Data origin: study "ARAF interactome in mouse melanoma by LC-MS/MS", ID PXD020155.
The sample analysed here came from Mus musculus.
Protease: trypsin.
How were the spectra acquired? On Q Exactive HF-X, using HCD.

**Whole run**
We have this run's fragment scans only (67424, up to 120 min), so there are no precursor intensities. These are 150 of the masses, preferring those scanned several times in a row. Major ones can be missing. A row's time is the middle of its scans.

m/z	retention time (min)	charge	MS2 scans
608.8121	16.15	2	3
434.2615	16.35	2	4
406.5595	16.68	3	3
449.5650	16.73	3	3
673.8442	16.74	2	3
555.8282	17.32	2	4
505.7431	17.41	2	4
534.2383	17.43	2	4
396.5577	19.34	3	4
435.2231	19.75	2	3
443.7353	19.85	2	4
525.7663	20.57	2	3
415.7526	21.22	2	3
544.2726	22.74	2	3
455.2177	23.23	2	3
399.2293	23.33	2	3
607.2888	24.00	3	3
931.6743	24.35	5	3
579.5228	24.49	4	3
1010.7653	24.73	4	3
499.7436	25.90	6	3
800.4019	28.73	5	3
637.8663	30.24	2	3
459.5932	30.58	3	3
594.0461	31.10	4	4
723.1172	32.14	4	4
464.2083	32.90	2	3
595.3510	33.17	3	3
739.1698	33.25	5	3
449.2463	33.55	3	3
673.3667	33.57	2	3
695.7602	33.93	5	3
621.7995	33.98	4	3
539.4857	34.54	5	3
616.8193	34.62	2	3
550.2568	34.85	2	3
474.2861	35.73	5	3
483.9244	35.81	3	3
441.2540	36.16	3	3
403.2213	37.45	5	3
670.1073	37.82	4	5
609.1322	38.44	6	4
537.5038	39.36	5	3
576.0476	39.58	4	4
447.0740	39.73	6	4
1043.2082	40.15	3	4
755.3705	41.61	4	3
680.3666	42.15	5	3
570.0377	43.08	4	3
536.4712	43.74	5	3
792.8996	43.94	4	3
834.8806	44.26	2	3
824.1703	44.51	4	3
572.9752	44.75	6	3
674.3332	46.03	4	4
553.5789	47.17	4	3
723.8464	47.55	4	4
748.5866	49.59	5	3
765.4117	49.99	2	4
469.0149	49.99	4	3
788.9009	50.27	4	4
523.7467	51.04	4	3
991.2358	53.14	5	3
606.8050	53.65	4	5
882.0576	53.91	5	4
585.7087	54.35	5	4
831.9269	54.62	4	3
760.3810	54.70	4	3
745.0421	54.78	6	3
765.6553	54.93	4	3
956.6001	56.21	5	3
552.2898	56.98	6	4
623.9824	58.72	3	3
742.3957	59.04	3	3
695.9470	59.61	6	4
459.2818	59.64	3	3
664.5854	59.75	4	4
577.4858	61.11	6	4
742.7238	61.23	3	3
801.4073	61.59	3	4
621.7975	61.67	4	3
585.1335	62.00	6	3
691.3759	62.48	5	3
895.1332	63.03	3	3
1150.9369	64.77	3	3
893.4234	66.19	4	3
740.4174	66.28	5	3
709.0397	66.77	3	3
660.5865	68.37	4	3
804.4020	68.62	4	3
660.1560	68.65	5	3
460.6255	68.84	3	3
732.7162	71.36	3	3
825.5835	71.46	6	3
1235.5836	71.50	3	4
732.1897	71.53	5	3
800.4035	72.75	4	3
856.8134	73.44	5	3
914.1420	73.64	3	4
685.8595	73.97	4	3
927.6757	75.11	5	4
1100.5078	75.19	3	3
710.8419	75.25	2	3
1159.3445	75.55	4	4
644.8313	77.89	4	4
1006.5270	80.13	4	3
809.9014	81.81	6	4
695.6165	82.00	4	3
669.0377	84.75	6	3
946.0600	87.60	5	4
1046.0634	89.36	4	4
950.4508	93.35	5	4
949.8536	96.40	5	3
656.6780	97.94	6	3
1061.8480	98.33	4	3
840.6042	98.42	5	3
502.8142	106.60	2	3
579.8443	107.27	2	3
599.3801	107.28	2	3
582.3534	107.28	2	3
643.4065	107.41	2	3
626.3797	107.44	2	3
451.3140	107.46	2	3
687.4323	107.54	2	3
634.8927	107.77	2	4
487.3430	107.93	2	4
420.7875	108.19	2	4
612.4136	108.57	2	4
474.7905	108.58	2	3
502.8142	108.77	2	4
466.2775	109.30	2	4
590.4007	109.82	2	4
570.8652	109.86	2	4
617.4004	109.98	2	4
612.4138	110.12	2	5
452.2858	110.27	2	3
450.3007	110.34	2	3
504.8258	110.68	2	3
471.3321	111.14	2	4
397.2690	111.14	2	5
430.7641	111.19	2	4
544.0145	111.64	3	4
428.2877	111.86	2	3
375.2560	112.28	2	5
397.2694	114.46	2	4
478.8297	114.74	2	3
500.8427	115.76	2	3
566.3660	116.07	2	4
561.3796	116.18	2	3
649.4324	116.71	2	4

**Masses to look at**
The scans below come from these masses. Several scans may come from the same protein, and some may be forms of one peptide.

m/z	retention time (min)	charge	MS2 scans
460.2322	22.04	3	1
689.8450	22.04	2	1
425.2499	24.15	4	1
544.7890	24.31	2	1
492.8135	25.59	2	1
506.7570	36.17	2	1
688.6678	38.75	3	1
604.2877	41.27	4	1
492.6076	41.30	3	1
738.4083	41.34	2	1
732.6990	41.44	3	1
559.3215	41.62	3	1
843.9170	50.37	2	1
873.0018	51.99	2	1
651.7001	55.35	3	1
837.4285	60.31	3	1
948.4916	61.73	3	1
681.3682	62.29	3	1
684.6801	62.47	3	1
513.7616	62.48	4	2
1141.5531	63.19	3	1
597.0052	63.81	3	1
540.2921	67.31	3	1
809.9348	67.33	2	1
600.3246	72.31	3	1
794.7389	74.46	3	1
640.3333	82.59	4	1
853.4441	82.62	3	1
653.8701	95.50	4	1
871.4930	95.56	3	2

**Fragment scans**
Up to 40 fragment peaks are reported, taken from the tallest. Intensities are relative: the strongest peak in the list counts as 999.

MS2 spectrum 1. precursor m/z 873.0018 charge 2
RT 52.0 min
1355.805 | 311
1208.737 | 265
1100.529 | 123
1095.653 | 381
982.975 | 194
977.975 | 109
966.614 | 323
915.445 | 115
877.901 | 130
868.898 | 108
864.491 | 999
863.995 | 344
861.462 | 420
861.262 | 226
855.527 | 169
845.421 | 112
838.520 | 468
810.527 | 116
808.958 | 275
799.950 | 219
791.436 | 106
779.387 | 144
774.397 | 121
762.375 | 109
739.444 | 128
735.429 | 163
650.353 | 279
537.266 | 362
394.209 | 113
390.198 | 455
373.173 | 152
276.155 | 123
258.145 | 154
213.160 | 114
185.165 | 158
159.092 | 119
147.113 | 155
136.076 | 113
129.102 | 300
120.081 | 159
Labelled peaks: 147.113 y1+; 276.155 y2+; 390.198 y3+; 537.266 y4+; 650.353 y5+; 779.387 y6+; 213.160 b2+; 739.444 b6+; 838.520 b7+; 966.614 b8+; 1095.653 b9+; 1208.737 b10+; 1355.805 b11+; 735.429 b12++; 799.950 b13++; 129.102 y1-H2O+; 258.145 y2-H2O+; 373.173 y3-NH3+; 762.375 y6-NH3+; 791.436 b13-NH3++; 185.165 a2+; 863.995 precursor-H2O++; 864.491 precursor-NH3++; 120.081 imm F
Putative IDs:
1. VILREQVKELFNEK | 99%
Source protein: General transcription factor II-I repeat domain-containing protein 1 (Gtf2ird1, Q9JI57)

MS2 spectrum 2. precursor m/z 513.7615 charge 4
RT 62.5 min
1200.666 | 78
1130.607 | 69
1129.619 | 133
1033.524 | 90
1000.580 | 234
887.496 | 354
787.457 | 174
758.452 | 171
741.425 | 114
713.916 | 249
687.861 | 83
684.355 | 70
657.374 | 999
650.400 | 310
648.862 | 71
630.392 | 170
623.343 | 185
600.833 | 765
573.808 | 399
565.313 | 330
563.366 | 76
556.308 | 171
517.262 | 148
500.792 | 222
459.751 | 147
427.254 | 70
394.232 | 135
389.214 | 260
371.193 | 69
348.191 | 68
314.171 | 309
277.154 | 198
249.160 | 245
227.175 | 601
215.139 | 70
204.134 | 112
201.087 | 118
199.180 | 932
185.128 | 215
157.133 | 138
Labelled peaks: 563.366 y4+; 650.400 y5+; 787.457 y6+; 394.232 y6++; 459.751 y7++; 1033.524 y8+; 517.262 y8++; 573.808 y9++; 623.343 y10++; 687.861 y11++; 277.154 b2+; 348.191 b3+; 249.160 a2+
Putative IDs:
1. LYASDQEVLDMHSFLRK | 99%
Source protein: Protein PML (Pml, Q60953)
Looks chimeric with: ILLAELEQLKGQGK, charge 3, m/z 513.98; its peaks: 204.134 y2+; 227.175 b2+; 389.214 y4+; 630.392 y6+; 758.452 y7+; 887.496 y8+; 1000.580 y9+; 1129.619 y10+

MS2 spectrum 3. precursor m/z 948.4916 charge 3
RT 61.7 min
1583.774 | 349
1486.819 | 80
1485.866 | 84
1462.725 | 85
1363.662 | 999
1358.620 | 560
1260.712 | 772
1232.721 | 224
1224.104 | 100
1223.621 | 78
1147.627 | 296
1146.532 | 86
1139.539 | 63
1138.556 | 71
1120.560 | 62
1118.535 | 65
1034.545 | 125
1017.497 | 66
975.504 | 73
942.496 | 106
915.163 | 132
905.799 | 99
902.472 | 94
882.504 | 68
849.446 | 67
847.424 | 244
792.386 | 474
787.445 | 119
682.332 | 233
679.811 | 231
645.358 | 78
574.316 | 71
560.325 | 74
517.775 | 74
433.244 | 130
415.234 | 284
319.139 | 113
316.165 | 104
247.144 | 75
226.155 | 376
Labelled peaks: 787.445 y7+; 902.472 y8+; 1017.497 y9+; 1146.532 y10+; 1358.620 y12+; 679.811 y12++; 1583.774 y14+; 792.386 y14++; 1034.545 b9+; 517.775 b9++; 1147.627 b10+; 574.316 b10++; 1260.712 b11+; 1485.866 b13+; 1232.721 a11+; 942.496 precursor-H2O+++; 226.155 int. PK
Putative IDs:
1. FTVTRPFQGLIPKPDEDDANRLGEK | 90%
Source protein: a variant or close relative of General transcription factor II-I repeat domain-containing protein 1 (Gtf2ird1, Q9JI57)

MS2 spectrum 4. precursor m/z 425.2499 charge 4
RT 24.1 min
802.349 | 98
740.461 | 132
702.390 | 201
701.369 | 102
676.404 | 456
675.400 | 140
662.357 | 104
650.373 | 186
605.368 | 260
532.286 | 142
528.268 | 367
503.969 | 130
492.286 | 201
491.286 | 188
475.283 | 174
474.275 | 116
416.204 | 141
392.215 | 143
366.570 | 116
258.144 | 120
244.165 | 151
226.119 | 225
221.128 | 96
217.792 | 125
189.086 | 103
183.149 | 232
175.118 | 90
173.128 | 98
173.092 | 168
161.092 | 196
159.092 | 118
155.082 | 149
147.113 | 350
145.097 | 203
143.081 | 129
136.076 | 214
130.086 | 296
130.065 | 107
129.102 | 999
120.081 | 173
Labelled peaks: 147.113 y1+; 244.165 y2+; 740.461 y7+; 366.570 y10+++; 650.373 y12++; 503.969 y14+++; 189.086 b2+; 129.102 y1-H2O+; 130.086 y1-NH3+; 161.092 a2+; 258.144 a3+
Putative IDs:
1. STPLSDTKKPSALKPK | 60%
Source protein: Microtubule-associated protein 1B (Map1b, P14873), if the peptide is right

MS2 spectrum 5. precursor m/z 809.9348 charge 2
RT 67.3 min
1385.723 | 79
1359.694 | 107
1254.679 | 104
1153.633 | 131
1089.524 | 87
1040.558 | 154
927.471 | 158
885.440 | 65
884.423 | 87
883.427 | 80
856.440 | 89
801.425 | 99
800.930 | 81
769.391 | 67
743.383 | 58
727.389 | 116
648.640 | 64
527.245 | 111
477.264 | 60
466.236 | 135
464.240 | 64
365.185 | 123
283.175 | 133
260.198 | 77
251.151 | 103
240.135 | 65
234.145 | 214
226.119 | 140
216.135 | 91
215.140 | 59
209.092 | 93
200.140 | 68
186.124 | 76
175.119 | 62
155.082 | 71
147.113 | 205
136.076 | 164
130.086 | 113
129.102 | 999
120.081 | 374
Labelled peaks: 147.113 y1+; 234.145 y2+; 365.185 y3+; 466.236 y4+; 727.389 b6+; 856.440 b7+; 927.471 b8+; 464.240 b8++; 1040.558 b9+; 1153.633 b10+; 1254.679 b11+; 1385.723 b12+; 129.102 y1-H2O+; 130.086 y1-NH3+; 216.135 y2-H2O+; 800.930 precursor-H2O++; 801.425 precursor-NH3++
Putative IDs:
1. VIRGWDEALLTMSK | 99%
Source protein: Peptidyl-prolyl cis-trans isomerase FKBP3 (Fkbp3, Q62446)

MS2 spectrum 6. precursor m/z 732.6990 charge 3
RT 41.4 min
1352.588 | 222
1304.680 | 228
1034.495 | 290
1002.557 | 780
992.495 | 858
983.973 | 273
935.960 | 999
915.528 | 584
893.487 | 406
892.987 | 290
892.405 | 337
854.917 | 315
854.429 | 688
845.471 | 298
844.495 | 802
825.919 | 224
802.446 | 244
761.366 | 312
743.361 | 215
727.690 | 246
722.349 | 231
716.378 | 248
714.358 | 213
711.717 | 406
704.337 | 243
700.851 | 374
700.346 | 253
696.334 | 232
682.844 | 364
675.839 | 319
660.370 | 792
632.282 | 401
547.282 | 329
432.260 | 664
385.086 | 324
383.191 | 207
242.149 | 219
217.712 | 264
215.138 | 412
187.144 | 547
Labelled peaks: 432.260 y3+; 547.282 y4+; 660.370 y5+; 844.495 y7+; 915.528 y8+; 1002.557 y9+; 1304.680 y12+; 983.973 y18++; 1034.495 y19++; 761.366 b7+; 892.405 b8+; 1352.588 b13+; 743.361 b7-H2O+; 632.282 b12-H2O++
Putative IDs:
1. KTSDVETMSSQSALALDERK | 99%
Source protein: Microtubule-associated protein 1B (Map1b, P14873)

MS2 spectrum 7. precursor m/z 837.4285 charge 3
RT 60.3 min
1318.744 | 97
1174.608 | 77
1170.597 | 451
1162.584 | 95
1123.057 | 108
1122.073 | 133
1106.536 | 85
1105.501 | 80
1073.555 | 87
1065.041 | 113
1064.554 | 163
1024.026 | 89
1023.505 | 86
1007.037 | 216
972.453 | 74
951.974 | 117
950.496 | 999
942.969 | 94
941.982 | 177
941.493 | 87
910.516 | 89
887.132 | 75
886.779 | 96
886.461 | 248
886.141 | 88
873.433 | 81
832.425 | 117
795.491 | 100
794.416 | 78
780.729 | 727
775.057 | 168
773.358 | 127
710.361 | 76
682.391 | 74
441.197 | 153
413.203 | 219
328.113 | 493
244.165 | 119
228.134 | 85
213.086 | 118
Labelled peaks: 682.391 y5+; 795.491 y6+; 910.516 y7+; 1073.555 y8+; 1174.608 y9+; 950.496 y15++; 1007.037 y16++; 1064.554 y17++; 1122.073 y18++; 1170.597 y19++; 780.729 y19+++; 941.493 y15-H2O++; 941.982 y15-NH3++; 710.361 b13-H2O++; 213.086 int. PD; 328.113 int. PDD; 441.197 int. LPDD
Putative IDs:
1. GLPDDIPFRNPNTYDIHRLEK | 99%
Source protein: General transcription factor II-I repeat domain-containing protein 1 (Gtf2ird1, Q9JI57)

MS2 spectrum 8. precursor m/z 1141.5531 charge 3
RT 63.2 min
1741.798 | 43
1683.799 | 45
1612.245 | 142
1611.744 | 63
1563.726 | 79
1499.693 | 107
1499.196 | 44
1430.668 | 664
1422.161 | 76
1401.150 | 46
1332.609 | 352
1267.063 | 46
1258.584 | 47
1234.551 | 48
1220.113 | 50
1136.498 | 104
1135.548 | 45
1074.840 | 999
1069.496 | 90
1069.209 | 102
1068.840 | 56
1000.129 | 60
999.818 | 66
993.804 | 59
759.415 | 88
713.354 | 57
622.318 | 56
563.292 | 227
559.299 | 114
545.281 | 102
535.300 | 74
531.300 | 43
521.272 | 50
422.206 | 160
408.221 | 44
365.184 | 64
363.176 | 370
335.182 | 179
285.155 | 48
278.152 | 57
Labelled peaks: 278.152 y2+; 365.184 y3+; 422.206 y4+; 521.272 y5+; 622.318 y6+; 1683.799 y15+; 1234.551 y22++; 1332.609 y24++; 1430.668 y26++; 1499.196 y27++; 1611.744 y30++; 1074.840 y30+++; 563.292 b6+; 759.415 b8+; 1401.150 b26++; 1422.161 y26-NH3++; 408.221 b5-H2O+; 545.281 b6-H2O+; 1135.548 precursor-H2O+++; 363.176 int. PGAH; 559.299 int. PGAHPV; 1499.693 y27++ iso1; 1612.245 y30++ iso1
Putative IDs:
1. TVPGAHPVPVYAFSMQGPTYREEASQTVGSMK | 90%
Source protein: Protein PML (Pml, Q60953)

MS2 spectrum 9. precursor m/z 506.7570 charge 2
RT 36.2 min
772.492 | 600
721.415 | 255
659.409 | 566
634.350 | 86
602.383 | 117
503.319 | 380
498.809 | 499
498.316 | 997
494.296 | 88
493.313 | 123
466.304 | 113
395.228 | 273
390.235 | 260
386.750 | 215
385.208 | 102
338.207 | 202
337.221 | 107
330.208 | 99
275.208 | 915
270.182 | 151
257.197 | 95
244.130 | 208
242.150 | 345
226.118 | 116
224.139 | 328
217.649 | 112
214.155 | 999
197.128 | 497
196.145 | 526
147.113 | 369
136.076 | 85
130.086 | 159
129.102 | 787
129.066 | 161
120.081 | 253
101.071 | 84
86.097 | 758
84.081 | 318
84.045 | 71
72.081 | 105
Labelled peaks: nothing assigned
Putative IDs: not identified
Several fragments fit a peptide of similar m/z: QILGVIDKK, charge 2, m/z 507.32; its peaks: 147.113 y1+; 242.150 b2+; 275.208 y2+; 390.235 y3+; 503.319 y4+; 602.383 y5+; 659.409 y6+; 772.492 y7+

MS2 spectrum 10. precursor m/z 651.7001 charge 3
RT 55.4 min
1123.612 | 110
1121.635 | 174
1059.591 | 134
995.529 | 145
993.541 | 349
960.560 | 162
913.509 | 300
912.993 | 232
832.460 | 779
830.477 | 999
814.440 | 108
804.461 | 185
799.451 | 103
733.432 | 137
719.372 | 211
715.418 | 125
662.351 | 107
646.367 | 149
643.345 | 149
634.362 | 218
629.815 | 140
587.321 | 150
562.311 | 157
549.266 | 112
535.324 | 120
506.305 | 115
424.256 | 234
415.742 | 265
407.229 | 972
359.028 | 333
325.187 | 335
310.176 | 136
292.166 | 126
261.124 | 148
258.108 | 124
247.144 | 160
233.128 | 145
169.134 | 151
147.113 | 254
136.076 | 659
Labelled peaks: 147.113 y1+; 310.176 y2+; 407.229 y3+; 830.477 y7+; 415.742 y7++; 993.541 y8+; 1121.635 y9+; 912.993 y16++; 292.166 b2+; 549.266 b5+; 662.351 b6+; 719.372 b7+; 832.460 b8+; 960.560 b9+; 1123.612 b10+; 562.311 b10++; 814.440 b8-H2O+; 804.461 a8+; 233.128 int. YP-CO; 258.108 int. GEA; 261.124 int. YP; 325.187 int. PVQ; 424.256 int. PVQV; 136.076 imm Y
Putative IDs:
1. KYGEALGIKYPVQVPYK | 99%
Source protein: General transcription factor II-I repeat domain-containing protein 1 (Gtf2ird1, Q9JI57)

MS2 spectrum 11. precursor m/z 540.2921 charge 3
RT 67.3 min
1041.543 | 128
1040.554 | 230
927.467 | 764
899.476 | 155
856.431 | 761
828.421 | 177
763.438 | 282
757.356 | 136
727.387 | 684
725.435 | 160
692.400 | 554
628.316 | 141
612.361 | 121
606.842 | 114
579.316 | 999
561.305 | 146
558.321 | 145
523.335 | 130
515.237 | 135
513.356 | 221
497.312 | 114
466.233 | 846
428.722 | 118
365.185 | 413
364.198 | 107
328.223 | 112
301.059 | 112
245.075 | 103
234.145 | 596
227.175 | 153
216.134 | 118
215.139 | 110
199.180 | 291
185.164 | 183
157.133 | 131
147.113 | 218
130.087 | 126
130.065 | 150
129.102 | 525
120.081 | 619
The same neutral mass as scan 5, in a different charge state and at about the same time. Shared peaks include that scan's b6+, b7+, b8+, b9+, y1+, y2+, y3+ and y4+.
Labelled peaks: 147.113 y1+; 234.145 y2+; 365.185 y3+; 466.233 y4+; 579.316 y5+; 692.400 y6+; 763.438 y7+; 612.361 b5+; 727.387 b6+; 364.198 b6++; 856.431 b7+; 428.722 b7++; 927.467 b8+; 1040.554 b9+; 129.102 y1-H2O+; 130.087 y1-NH3+; 216.134 y2-H2O+; 561.305 y5-H2O+; 185.164 a2+; 899.476 a8+; 199.180 int. LL-CO; 215.139 int. LT; 227.175 int. LL; 245.075 int. DE; 328.223 int. LLT; 515.237 int. RGWD
Putative IDs:
1. VIRGWDEALLTMSK | 99%
Source protein: Peptidyl-prolyl cis-trans isomerase FKBP3 (Fkbp3, Q62446)

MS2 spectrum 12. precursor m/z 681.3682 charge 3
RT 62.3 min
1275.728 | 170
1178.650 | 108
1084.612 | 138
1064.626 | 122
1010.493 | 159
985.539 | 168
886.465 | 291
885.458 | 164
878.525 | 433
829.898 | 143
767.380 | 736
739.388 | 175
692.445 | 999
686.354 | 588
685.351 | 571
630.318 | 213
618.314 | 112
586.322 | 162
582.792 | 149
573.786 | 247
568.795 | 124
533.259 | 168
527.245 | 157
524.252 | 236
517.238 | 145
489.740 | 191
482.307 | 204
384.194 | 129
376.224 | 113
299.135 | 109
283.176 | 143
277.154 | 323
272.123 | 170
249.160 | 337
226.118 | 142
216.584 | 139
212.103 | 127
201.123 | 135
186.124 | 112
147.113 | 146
Labelled peaks: 482.307 y4+; 692.445 y6+; 878.525 y7+; 1064.626 y9+; 1275.728 y11+; 517.238 b5+; 630.318 b6+; 767.380 b7+; 384.194 b7++; 489.740 b9++; 533.259 b10++; 582.792 b11++; 524.252 b10-H2O++; 573.786 b11-H2O++; 739.388 a7+; 212.103 int. PN; 299.135 int. PNS
Putative IDs:
1. SRGSELHPNSVWPLPLPR | 99%
Source protein: General transcription factor II-I repeat domain-containing protein 1 (Gtf2ird1, Q9JI57)

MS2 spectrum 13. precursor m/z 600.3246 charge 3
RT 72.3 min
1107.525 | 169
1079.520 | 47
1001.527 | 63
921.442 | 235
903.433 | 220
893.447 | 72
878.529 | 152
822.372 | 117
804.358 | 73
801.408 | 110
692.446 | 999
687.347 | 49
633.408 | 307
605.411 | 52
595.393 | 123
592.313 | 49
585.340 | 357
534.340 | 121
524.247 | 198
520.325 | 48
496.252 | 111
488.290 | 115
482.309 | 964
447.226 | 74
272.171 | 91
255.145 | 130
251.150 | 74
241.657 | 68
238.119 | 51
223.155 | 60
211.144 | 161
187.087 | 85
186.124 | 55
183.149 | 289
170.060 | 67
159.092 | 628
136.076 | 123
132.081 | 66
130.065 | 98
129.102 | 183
Compared with scan 12, this peptide measures about 243.13 Da lighter. Shared peaks include that scan's y4+, y6+ and y7+. Moved by the same mass: scan 12's b7+ to 524.247 (b5+ here).
Labelled peaks: 272.171 y2+; 482.309 y4+; 241.657 y4++; 595.393 y5+; 692.446 y6+; 878.529 y7+; 524.247 b5+; 822.372 b8+; 921.442 b9+; 1107.525 b10+; 255.145 y2-NH3+; 804.358 b8-H2O+; 903.433 b9-H2O+; 496.252 a5+; 893.447 a9+; 1079.520 a10+; 183.149 int. PL-CO; 211.144 int. PL; 223.155 int. LH-CO; 251.150 int. LH; 159.092 imm W
Putative IDs:
1. GSELHPNSVWPLPLPR | 90%
Source protein: General transcription factor II-I repeat domain-containing protein 1 (Gtf2ird1, Q9JI57)

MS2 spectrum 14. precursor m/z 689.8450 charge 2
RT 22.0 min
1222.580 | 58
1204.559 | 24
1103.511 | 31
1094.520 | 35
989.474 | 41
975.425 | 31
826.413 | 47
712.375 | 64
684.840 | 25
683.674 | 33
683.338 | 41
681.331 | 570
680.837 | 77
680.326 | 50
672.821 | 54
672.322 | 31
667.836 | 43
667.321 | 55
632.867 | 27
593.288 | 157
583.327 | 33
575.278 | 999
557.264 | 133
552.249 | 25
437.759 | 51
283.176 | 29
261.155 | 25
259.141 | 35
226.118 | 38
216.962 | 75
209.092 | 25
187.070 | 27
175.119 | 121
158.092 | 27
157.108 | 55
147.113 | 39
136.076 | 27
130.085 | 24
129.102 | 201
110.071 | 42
Labelled peaks: 175.119 y1+; 667.321 y5+; 1094.520 y9+; 1222.580 y10+; 583.327 b5+; 712.375 b6+; 826.413 b7+; 989.474 b8+; 1103.511 b9+; 1204.559 b10+; 157.108 y1-H2O+; 158.092 y1-NH3+; 259.141 y2-NH3+; 680.837 precursor-H2O++; 681.331 precursor-NH3++; 136.076 imm Y
Putative IDs:
1. RQGLQENYNTR | 99%
Source protein: General transcription factor II-I repeat domain-containing protein 1 (Gtf2ird1, Q9JI57)

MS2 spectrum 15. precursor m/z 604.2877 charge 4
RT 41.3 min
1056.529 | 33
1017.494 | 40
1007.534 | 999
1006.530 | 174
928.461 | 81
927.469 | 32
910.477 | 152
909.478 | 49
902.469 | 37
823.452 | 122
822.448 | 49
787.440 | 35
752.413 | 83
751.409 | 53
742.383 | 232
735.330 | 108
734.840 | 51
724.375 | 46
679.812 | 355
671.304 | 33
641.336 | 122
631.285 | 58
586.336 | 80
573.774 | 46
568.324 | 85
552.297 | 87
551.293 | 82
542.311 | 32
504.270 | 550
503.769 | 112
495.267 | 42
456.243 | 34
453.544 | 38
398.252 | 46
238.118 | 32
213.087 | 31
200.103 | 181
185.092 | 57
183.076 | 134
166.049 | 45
Labelled peaks: 787.440 y7+; 902.469 y8+; 1017.494 y9+; 573.774 y10++; 631.285 y11++; 679.812 y12++; 453.544 y12+++; 398.252 b3+; 641.336 b5+; 742.383 b6+; 928.461 b7+; 1056.529 b8+; 671.304 y12-NH3++; 734.840 y13-H2O++; 735.330 y13-NH3++; 724.375 b6-H2O+
Putative IDs:
1. RLQQDTWQPDEDDANRLGEK | 99%
Source protein: General transcription factor II-I repeat domain-containing protein 1 (Gtf2ird1, Q9JI57)

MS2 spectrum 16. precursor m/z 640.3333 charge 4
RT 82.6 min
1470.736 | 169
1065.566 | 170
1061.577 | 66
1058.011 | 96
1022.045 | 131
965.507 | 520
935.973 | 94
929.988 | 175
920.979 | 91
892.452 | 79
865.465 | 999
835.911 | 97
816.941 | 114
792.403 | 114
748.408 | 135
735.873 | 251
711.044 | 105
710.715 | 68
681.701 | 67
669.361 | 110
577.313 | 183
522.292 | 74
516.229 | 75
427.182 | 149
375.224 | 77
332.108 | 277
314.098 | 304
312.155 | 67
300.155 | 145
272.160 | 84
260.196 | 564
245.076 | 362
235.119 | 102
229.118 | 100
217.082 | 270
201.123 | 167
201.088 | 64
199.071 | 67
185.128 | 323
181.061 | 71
Labelled peaks: 260.196 y2+; 375.224 y3+; 522.292 y4+; 669.361 y5+; 748.408 y12++; 816.941 y13++; 865.465 y14++; 577.313 y14+++; 929.988 y15++; 965.507 y16++; 1022.045 y17++; 681.701 y17+++; 1065.566 y18++; 710.715 y18+++; 185.128 b2+; 300.155 b3+; 516.229 b5+; 920.979 y15-H2O++; 272.160 a3+; 199.071 int. ES-H2O; 201.088 int. AE; 201.123 int. SL; 217.082 int. ES; 229.118 int. LD; 235.119 int. PH; 245.076 int. DE; 314.098 int. DES-H2O; 332.108 int. DES; 711.044 y18+++ iso1
Putative IDs:
1. ALDESLAEPHLEDRTLVFFDLK | 99%
Source protein: Protein PML (Pml, Q60953)

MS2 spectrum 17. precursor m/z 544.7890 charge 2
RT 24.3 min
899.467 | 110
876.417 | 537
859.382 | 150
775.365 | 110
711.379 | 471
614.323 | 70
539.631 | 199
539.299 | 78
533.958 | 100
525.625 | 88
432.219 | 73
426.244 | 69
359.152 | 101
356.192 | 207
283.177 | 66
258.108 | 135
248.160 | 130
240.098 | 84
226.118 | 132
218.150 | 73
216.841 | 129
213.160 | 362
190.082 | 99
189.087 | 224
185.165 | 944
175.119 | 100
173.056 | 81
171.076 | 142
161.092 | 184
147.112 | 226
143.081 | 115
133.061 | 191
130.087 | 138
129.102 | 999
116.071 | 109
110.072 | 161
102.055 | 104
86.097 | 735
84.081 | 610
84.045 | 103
Labelled peaks: 133.061 y1+; 190.082 y2+; 775.365 y8+; 876.417 y9+; 213.160 b2+; 173.056 y2-NH3+; 859.382 y9-NH3+; 185.165 a2+; 86.097 imm L/I
Putative IDs:
1. IVTADRAATGN | 90%
Source protein: KH domain-containing RNA-binding protein QKI (Qki, Q9QYS9)

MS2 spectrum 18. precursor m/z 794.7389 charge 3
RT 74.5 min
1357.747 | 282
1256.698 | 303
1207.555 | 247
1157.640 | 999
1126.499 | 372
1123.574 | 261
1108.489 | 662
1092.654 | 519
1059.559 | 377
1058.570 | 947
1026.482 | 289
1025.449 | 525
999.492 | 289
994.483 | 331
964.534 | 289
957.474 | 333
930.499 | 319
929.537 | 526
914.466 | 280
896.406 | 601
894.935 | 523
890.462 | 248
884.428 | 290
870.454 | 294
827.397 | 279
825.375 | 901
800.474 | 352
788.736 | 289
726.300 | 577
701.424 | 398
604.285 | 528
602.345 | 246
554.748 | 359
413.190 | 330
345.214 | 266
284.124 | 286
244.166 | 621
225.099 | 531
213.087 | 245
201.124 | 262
Labelled peaks: 244.166 y2+; 345.214 y3+; 602.345 y5+; 701.424 y6+; 800.474 y7+; 929.537 y8+; 1058.570 y9+; 1157.640 y10+; 1256.698 y11+; 1357.747 y12+; 225.099 b2+; 726.300 b7+; 825.375 b8+; 413.190 b8++; 896.406 b9+; 1025.449 b10+; 1126.499 b11+; 1108.489 b11-H2O+; 554.748 b11-H2O++; 1207.555 b12-H2O+; 604.285 b12-H2O++; 788.736 precursor-H2O+++; 201.124 int. TV
Putative IDs:
1. HSAVSEDVAETVVEEVVEKTPK | 99%
Source protein: DNA-directed RNA polymerase I subunit RPA43 (Polr1f, Q78WZ7)

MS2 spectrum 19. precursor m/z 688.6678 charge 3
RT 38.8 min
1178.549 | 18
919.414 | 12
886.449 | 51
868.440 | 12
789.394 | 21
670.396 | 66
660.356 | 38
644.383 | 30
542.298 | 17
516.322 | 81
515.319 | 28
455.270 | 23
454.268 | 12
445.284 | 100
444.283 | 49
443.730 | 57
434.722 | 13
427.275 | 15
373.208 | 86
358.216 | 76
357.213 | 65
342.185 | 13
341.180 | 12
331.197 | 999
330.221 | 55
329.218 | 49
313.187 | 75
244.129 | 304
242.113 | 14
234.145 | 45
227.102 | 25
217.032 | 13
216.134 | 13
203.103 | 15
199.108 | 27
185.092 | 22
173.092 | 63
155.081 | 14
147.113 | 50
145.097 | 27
Labelled peaks: 147.113 y1+; 373.208 y3+; 660.356 y6+; 789.394 y7+; 886.449 y8+; 443.730 y8++; 173.092 b2+; 1178.549 b12+; 454.268 y4-H2O+; 868.440 y8-H2O+; 434.722 y8-H2O++; 155.081 b2-H2O+; 242.113 b3-H2O+; 145.097 a2+
Putative IDs:
1. ATSPPHLDGTSNPESTVPEK | 90%
Source protein: Protein PML (Pml, Q60953)

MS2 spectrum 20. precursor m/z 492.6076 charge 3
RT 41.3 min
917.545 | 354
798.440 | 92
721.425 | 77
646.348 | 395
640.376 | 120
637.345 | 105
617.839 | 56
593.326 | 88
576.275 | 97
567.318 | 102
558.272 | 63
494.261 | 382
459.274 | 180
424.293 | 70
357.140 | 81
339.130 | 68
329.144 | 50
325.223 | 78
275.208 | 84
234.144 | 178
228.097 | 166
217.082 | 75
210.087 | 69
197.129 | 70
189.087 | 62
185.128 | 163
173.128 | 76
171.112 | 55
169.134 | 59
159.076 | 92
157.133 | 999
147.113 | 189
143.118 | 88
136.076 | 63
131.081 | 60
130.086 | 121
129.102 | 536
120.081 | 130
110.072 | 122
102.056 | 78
Labelled peaks: 147.113 y1+; 234.144 y2+; 494.261 y4+; 593.326 y5+; 721.425 y6+; 917.545 y8+; 459.274 y8++; 567.318 y10++; 617.839 y11++; 646.348 y12++; 185.128 b2+; 129.102 y1-H2O+; 130.086 y1-NH3+; 637.345 y12-H2O++; 157.133 a2+; 131.081 int. GT-CO; 143.118 int. IG-CO; 159.076 int. GT; 169.134 int. PV-CO; 171.112 int. IG; 189.087 int. TS; 197.129 int. PV; 217.082 int. SE; 325.223 int. PVK; 424.293 int. PVKV; 102.056 imm E; 136.076 imm Y
Putative IDs:
1. AIGTSEPVKVPYSK | 99%
Source protein: General transcription factor II-I repeat domain-containing protein 1 (Gtf2ird1, Q9JI57)

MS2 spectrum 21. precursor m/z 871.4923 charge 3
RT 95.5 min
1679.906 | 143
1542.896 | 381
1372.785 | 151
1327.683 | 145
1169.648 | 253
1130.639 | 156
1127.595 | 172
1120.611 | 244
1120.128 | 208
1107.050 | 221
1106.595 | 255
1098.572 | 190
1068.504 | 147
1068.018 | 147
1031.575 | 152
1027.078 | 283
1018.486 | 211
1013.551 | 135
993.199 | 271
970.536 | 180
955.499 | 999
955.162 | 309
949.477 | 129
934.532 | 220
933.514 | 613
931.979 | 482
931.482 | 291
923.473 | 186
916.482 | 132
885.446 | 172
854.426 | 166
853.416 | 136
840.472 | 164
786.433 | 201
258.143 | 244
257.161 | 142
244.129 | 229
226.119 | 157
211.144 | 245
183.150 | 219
Labelled peaks: 933.514 y7+; 1127.595 y9+; 1031.575 b9+; 1130.639 b10+; 1372.785 b12+; 1542.896 b14+; 840.472 b15++; 970.536 b17++; 1027.078 b18++; 1120.128 b19++; 1169.648 b20++; 257.161 y2-H2O+; 258.143 y2-NH3+; 916.482 y7-NH3+; 1106.595 y18-H2O++
Putative IDs:
1. VGILTLRDYVLELGHPYLWVQK | 90%
Source protein: THO complex subunit 5 homolog (Thoc5, Q8BKT7)

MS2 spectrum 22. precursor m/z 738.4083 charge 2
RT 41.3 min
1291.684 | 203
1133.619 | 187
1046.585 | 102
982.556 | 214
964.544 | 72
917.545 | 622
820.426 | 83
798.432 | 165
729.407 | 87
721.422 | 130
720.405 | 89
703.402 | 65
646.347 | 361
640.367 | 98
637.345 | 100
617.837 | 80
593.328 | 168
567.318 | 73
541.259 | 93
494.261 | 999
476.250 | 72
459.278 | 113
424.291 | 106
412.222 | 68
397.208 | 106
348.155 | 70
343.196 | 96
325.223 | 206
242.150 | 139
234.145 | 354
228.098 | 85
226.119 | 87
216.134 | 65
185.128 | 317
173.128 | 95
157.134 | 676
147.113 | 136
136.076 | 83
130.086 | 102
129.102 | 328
Same neutral mass as scan 20, at another charge and at about the same time. Recurring here: scan 20's y4+, y5+, y6+, y8+, y8++, y10++, y11++ and y12++.
Labelled peaks: 147.113 y1+; 234.145 y2+; 397.208 y3+; 494.261 y4+; 593.328 y5+; 721.422 y6+; 917.545 y8+; 459.278 y8++; 1046.585 y9+; 1133.619 y10+; 567.318 y10++; 617.837 y11++; 1291.684 y12+; 646.347 y12++; 185.128 b2+; 242.150 b3+; 343.196 b4+; 982.556 b10+; 129.102 y1-H2O+; 130.086 y1-NH3+; 216.134 y2-H2O+; 476.250 y4-H2O+; 637.345 y12-H2O++; 412.222 b5-H2O+; 541.259 b6-H2O+; 964.544 b10-H2O+; 157.134 a2+; 729.407 precursor-H2O++; 325.223 int. PVK; 348.155 int. PYS; 424.291 int. PVKV; 136.076 imm Y
Putative IDs:
1. AIGTSEPVKVPYSK | 99%
Source protein: General transcription factor II-I repeat domain-containing protein 1 (Gtf2ird1, Q9JI57)

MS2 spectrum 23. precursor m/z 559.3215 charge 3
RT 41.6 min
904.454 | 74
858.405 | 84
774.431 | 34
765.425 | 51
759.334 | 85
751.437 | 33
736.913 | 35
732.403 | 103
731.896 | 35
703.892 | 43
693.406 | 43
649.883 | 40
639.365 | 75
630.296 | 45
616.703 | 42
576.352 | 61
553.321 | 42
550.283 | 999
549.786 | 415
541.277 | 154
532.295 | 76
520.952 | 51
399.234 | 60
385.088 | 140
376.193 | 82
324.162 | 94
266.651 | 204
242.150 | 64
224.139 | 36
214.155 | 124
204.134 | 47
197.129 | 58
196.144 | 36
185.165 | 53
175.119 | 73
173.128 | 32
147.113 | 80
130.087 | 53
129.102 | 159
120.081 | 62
Labelled peaks: 147.113 y1+; 204.134 y2+; 751.437 y7+; 639.365 y12++; 703.892 y13++; 399.234 b3+; 576.352 b10++; 649.883 b11++; 693.406 b12++; 736.913 b13++; 765.425 b14++; 129.102 y1-H2O+; 130.087 y1-NH3+; 553.321 precursor-H2O+++; 120.081 imm F
Putative IDs:
1. IREPRTTALIFSSGK | 99%
Source protein: TATA-box-binding protein (Tbp, P29037) (or a close relative)

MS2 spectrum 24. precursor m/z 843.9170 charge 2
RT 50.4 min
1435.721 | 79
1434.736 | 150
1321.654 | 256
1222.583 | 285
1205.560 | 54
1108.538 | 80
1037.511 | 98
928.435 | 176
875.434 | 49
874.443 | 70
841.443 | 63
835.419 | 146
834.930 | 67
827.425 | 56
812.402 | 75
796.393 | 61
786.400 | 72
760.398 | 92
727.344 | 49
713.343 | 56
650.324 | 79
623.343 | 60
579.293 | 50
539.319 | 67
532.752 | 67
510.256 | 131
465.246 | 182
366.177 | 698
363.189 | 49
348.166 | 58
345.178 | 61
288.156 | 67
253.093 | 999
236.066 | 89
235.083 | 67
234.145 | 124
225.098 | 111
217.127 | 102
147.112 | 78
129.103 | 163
Labelled peaks: 147.112 y1+; 234.145 y2+; 363.189 y3+; 510.256 y4+; 623.343 y5+; 760.398 y6+; 874.443 y7+; 1037.511 y8+; 1108.538 y9+; 1222.583 y10+; 1321.654 y11+; 1434.736 y12+; 786.400 y13++; 253.093 b2+; 366.177 b3+; 465.246 b4+; 579.293 b5+; 650.324 b6+; 532.752 b9++; 727.344 b12++; 129.103 y1-H2O+; 345.178 y3-H2O+; 1205.560 y10-NH3+; 235.083 b2-H2O+; 348.166 b3-H2O+; 225.098 a2+
Putative IDs:
1. DHLVNAYNHLFESK | 99%
Source protein: Peptidyl-prolyl cis-trans isomerase FKBP3 (Fkbp3, Q62446)

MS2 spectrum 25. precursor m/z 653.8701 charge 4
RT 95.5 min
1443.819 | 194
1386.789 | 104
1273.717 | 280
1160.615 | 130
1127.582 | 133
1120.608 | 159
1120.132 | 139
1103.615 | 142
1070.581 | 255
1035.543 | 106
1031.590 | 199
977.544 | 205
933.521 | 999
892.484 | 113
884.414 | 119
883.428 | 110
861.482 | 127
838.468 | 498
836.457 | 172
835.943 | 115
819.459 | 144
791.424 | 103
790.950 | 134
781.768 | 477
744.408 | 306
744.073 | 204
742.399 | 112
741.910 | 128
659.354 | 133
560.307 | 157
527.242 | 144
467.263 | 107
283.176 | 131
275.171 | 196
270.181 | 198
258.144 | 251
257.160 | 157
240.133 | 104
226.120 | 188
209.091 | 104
Labelled peaks: 275.171 y2+; 933.521 y7+; 467.263 y7++; 1070.581 y8+; 741.910 y12++; 744.073 y18+++; 781.768 y19+++; 819.459 y20+++; 838.468 y21+++; 270.181 b3+; 1031.590 b9+; 257.160 y2-H2O+; 258.144 y2-NH3+; 659.354 int. PYLWV; 744.408 y18+++ iso1
Putative IDs:
1. VGILTLRDYVLELGHPYLWVQK | 99%
Source protein: THO complex subunit 5 homolog (Thoc5, Q8BKT7)

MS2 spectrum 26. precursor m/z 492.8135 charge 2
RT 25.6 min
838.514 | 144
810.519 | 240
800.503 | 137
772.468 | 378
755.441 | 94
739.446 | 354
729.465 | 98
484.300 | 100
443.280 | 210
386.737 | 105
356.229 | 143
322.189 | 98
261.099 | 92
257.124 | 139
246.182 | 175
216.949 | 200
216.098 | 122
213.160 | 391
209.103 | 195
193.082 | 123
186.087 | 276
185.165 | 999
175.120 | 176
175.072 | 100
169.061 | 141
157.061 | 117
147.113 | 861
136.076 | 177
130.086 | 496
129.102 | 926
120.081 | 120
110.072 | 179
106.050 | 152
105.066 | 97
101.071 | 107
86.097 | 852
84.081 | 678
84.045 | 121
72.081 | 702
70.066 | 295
Relative to scan 1, this peptide measures about 760.38 Da lighter. The peaks in common include that scan's b2+, b6+, b7+ and y1+.
Labelled peaks: 147.113 y1+; 246.182 y2+; 772.468 y6+; 386.737 y6++; 443.280 y7++; 213.160 b2+; 739.446 b6+; 838.514 b7+; 129.102 y1-H2O+; 130.086 y1-NH3+; 356.229 y3-H2O+; 755.441 y6-NH3+; 185.165 a2+; 810.519 a7+; 484.300 precursor-NH3++; 72.081 imm V; 84.045 imm E-H2O; 84.081 imm K-NH3; 86.097 imm L/I; 101.071 imm Q
Putative IDs:
1. VILREQVK | 99%
Source protein: General transcription factor II-I repeat domain-containing protein 1 (Gtf2ird1, Q9JI57)

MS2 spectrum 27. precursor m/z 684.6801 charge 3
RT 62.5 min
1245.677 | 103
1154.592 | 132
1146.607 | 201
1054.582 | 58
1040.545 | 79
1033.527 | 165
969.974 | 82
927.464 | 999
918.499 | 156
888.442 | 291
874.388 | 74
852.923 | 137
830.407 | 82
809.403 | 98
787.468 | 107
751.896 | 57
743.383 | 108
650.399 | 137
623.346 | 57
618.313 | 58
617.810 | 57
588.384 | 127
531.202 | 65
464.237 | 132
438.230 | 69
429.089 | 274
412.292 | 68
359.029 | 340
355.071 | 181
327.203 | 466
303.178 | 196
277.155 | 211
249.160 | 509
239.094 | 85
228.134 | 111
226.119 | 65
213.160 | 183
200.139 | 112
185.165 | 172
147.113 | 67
Same neutral mass as scan 2, in a different charge state and at about the same time. Shared peaks include that scan's b2+, y5+, y8+ and y10++.
Labelled peaks: 147.113 y1+; 650.399 y5+; 918.499 y7+; 1033.527 y8+; 1146.607 y9+; 1245.677 y10+; 623.346 y10++; 751.896 y12++; 809.403 y13++; 852.923 y14++; 888.442 y15++; 969.974 y16++; 277.155 b2+; 200.139 y3-NH3++; 743.383 y12-NH3++; 249.160 a2+
Putative IDs:
1. LYASDQEVLDMHSFLRK | 99%
Source protein: Protein PML (Pml, Q60953)

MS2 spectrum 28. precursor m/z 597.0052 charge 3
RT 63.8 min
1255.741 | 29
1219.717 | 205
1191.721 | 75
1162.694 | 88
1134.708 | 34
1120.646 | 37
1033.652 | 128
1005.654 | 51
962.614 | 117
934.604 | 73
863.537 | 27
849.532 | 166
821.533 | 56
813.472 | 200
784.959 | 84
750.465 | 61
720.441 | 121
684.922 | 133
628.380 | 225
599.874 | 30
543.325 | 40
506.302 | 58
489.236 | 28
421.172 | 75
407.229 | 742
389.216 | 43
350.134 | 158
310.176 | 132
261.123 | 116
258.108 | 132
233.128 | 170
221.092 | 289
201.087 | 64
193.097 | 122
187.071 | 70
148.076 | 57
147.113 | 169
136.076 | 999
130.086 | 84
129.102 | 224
Labelled peaks: 147.113 y1+; 310.176 y2+; 407.229 y3+; 506.302 y4+; 543.325 y9++; 599.874 y10++; 1255.741 y11+; 628.380 y11++; 684.922 y12++; 720.441 y13++; 784.959 y14++; 813.472 y15++; 221.092 b2+; 350.134 b3+; 421.172 b4+; 129.102 y1-H2O+; 130.086 y1-NH3+; 389.216 y3-H2O+; 193.097 a2+; 187.071 int. GE; 201.087 int. EA; 233.128 int. PY-CO; 258.108 int. GEA; 261.123 int. PY; 136.076 imm Y
Putative IDs:
1. YGEALGLNRPVLVPYK | 99%
Source protein: General transcription factor II-I repeat domain-containing protein 1 (Gtf2ird1, Q9JI57)

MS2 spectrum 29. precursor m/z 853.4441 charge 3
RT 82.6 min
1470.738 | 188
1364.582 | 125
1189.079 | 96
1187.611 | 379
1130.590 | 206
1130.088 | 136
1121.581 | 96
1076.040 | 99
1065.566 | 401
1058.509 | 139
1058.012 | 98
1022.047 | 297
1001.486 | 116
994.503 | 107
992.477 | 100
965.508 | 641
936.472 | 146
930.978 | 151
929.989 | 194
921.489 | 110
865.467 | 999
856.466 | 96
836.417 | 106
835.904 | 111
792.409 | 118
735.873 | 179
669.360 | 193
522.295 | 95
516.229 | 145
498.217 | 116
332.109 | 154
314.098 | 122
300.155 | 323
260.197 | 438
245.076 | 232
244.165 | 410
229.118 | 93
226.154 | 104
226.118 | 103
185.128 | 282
The same neutral mass as scan 16, at another charge and at about the same time. The peaks in common include that scan's y2+, y4+, y5+, y14++, y15++, y16++, y17++ and y18++.
Labelled peaks: 260.197 y2+; 522.295 y4+; 669.360 y5+; 865.467 y14++; 929.989 y15++; 965.508 y16++; 1022.047 y17++; 1065.566 y18++; 1130.088 y19++; 1187.611 y20++; 185.128 b2+; 300.155 b3+; 516.229 b5+; 856.466 y14-H2O++; 1121.581 y19-NH3++; 498.217 b5-H2O+; 936.472 b17-H2O++; 229.118 int. LD; 245.076 int. DE; 314.098 int. DES-H2O; 332.109 int. DES; 1130.590 y19++ iso1
Putative IDs:
1. ALDESLAEPHLEDRTLVFFDLK | 90%
Source protein: Protein PML (Pml, Q60953)

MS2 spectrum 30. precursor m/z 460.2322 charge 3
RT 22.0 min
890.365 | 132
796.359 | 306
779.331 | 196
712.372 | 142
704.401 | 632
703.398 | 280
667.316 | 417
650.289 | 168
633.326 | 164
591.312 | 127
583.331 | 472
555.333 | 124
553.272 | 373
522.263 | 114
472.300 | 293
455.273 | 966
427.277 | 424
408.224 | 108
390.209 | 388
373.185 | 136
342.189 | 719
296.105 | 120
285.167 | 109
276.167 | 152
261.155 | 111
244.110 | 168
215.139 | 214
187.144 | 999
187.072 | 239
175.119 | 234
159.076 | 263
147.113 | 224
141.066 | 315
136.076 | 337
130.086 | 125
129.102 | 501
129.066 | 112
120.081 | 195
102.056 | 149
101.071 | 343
Same neutral mass as scan 14, in a different charge state and at about the same time. Shared peaks include that scan's b5+, b6+, y1+ and y5+.
Labelled peaks: 175.119 y1+; 276.167 y2+; 390.209 y3+; 553.272 y4+; 667.316 y5+; 796.359 y6+; 285.167 b2+; 342.189 b3+; 455.273 b4+; 583.331 b5+; 712.372 b6+; 373.185 y3-NH3+; 650.289 y5-NH3+; 779.331 y6-NH3+; 427.277 a4+; 555.333 a5+; 101.071 imm Q; 102.056 imm E; 136.076 imm Y
Putative IDs:
1. RQGLQENYNTR | 99%
Source protein: General transcription factor II-I repeat domain-containing protein 1 (Gtf2ird1, Q9JI57)

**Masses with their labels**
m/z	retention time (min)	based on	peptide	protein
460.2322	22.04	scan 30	RQGLQENYNTR	Gtf2ird1
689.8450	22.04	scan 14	RQGLQENYNTR	Gtf2ird1
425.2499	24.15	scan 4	STPLSDTKKPSALKPK (uncertain)	Map1b, if the peptide is right
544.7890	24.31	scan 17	IVTADRAATGN	Qki
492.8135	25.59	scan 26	VILREQVK	Gtf2ird1
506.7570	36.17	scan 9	unknown	-
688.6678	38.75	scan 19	ATSPPHLDGTSNPESTVPEK	Pml
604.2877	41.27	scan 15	RLQQDTWQPDEDDANRLGEK	Gtf2ird1
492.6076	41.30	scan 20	AIGTSEPVKVPYSK	Gtf2ird1
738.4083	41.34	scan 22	AIGTSEPVKVPYSK	Gtf2ird1
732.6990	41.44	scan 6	KTSDVETMSSQSALALDERK	Map1b
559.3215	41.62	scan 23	IREPRTTALIFSSGK	Tbp (or a close relative)
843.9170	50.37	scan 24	DHLVNAYNHLFESK	Fkbp3
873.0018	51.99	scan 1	VILREQVKELFNEK	Gtf2ird1
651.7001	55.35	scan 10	KYGEALGIKYPVQVPYK	Gtf2ird1
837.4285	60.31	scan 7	GLPDDIPFRNPNTYDIHRLEK	Gtf2ird1
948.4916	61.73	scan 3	FTVTRPFQGLIPKPDEDDANRLGEK	a variant or close relative of Gtf2ird1
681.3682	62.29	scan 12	SRGSELHPNSVWPLPLPR	Gtf2ird1
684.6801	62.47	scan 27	LYASDQEVLDMHSFLRK	Pml
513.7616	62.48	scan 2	LYASDQEVLDMHSFLRK	Pml
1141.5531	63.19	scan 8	TVPGAHPVPVYAFSMQGPTYREEASQTVGSMK	Pml
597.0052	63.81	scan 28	YGEALGLNRPVLVPYK	Gtf2ird1
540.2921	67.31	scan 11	VIRGWDEALLTMSK	Fkbp3
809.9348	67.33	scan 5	VIRGWDEALLTMSK	Fkbp3
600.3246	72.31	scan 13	GSELHPNSVWPLPLPR	Gtf2ird1
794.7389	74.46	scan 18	HSAVSEDVAETVVEEVVEKTPK	Polr1f
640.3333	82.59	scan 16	ALDESLAEPHLEDRTLVFFDLK	Pml
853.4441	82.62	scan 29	ALDESLAEPHLEDRTLVFFDLK	Pml
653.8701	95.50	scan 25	VGILTLRDYVLELGHPYLWVQK	Thoc5
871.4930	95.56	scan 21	VGILTLRDYVLELGHPYLWVQK	Thoc5

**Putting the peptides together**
- Scans 1, 3, 7, 10, 12, 13, 14, 15, 20, 22, 26, 28 and 30: 11 peptides of General transcription factor II-I repeat domain-containing protein 1 (Gtf2ird1, Q9JI57) or of its close relatives.
- Scans 2, 8, 16, 19, 27 and 29: 4 peptides of Protein PML (Pml, Q60953). These scans cover residues 342-358, 455-486, 526-545 and 605-626 of its 885 residues.
- Scans 5, 11 and 24: 2 peptides of Peptidyl-prolyl cis-trans isomerase FKBP3 (Fkbp3, Q62446). These scans cover residues 57-70 and 171-184 of its 224 residues.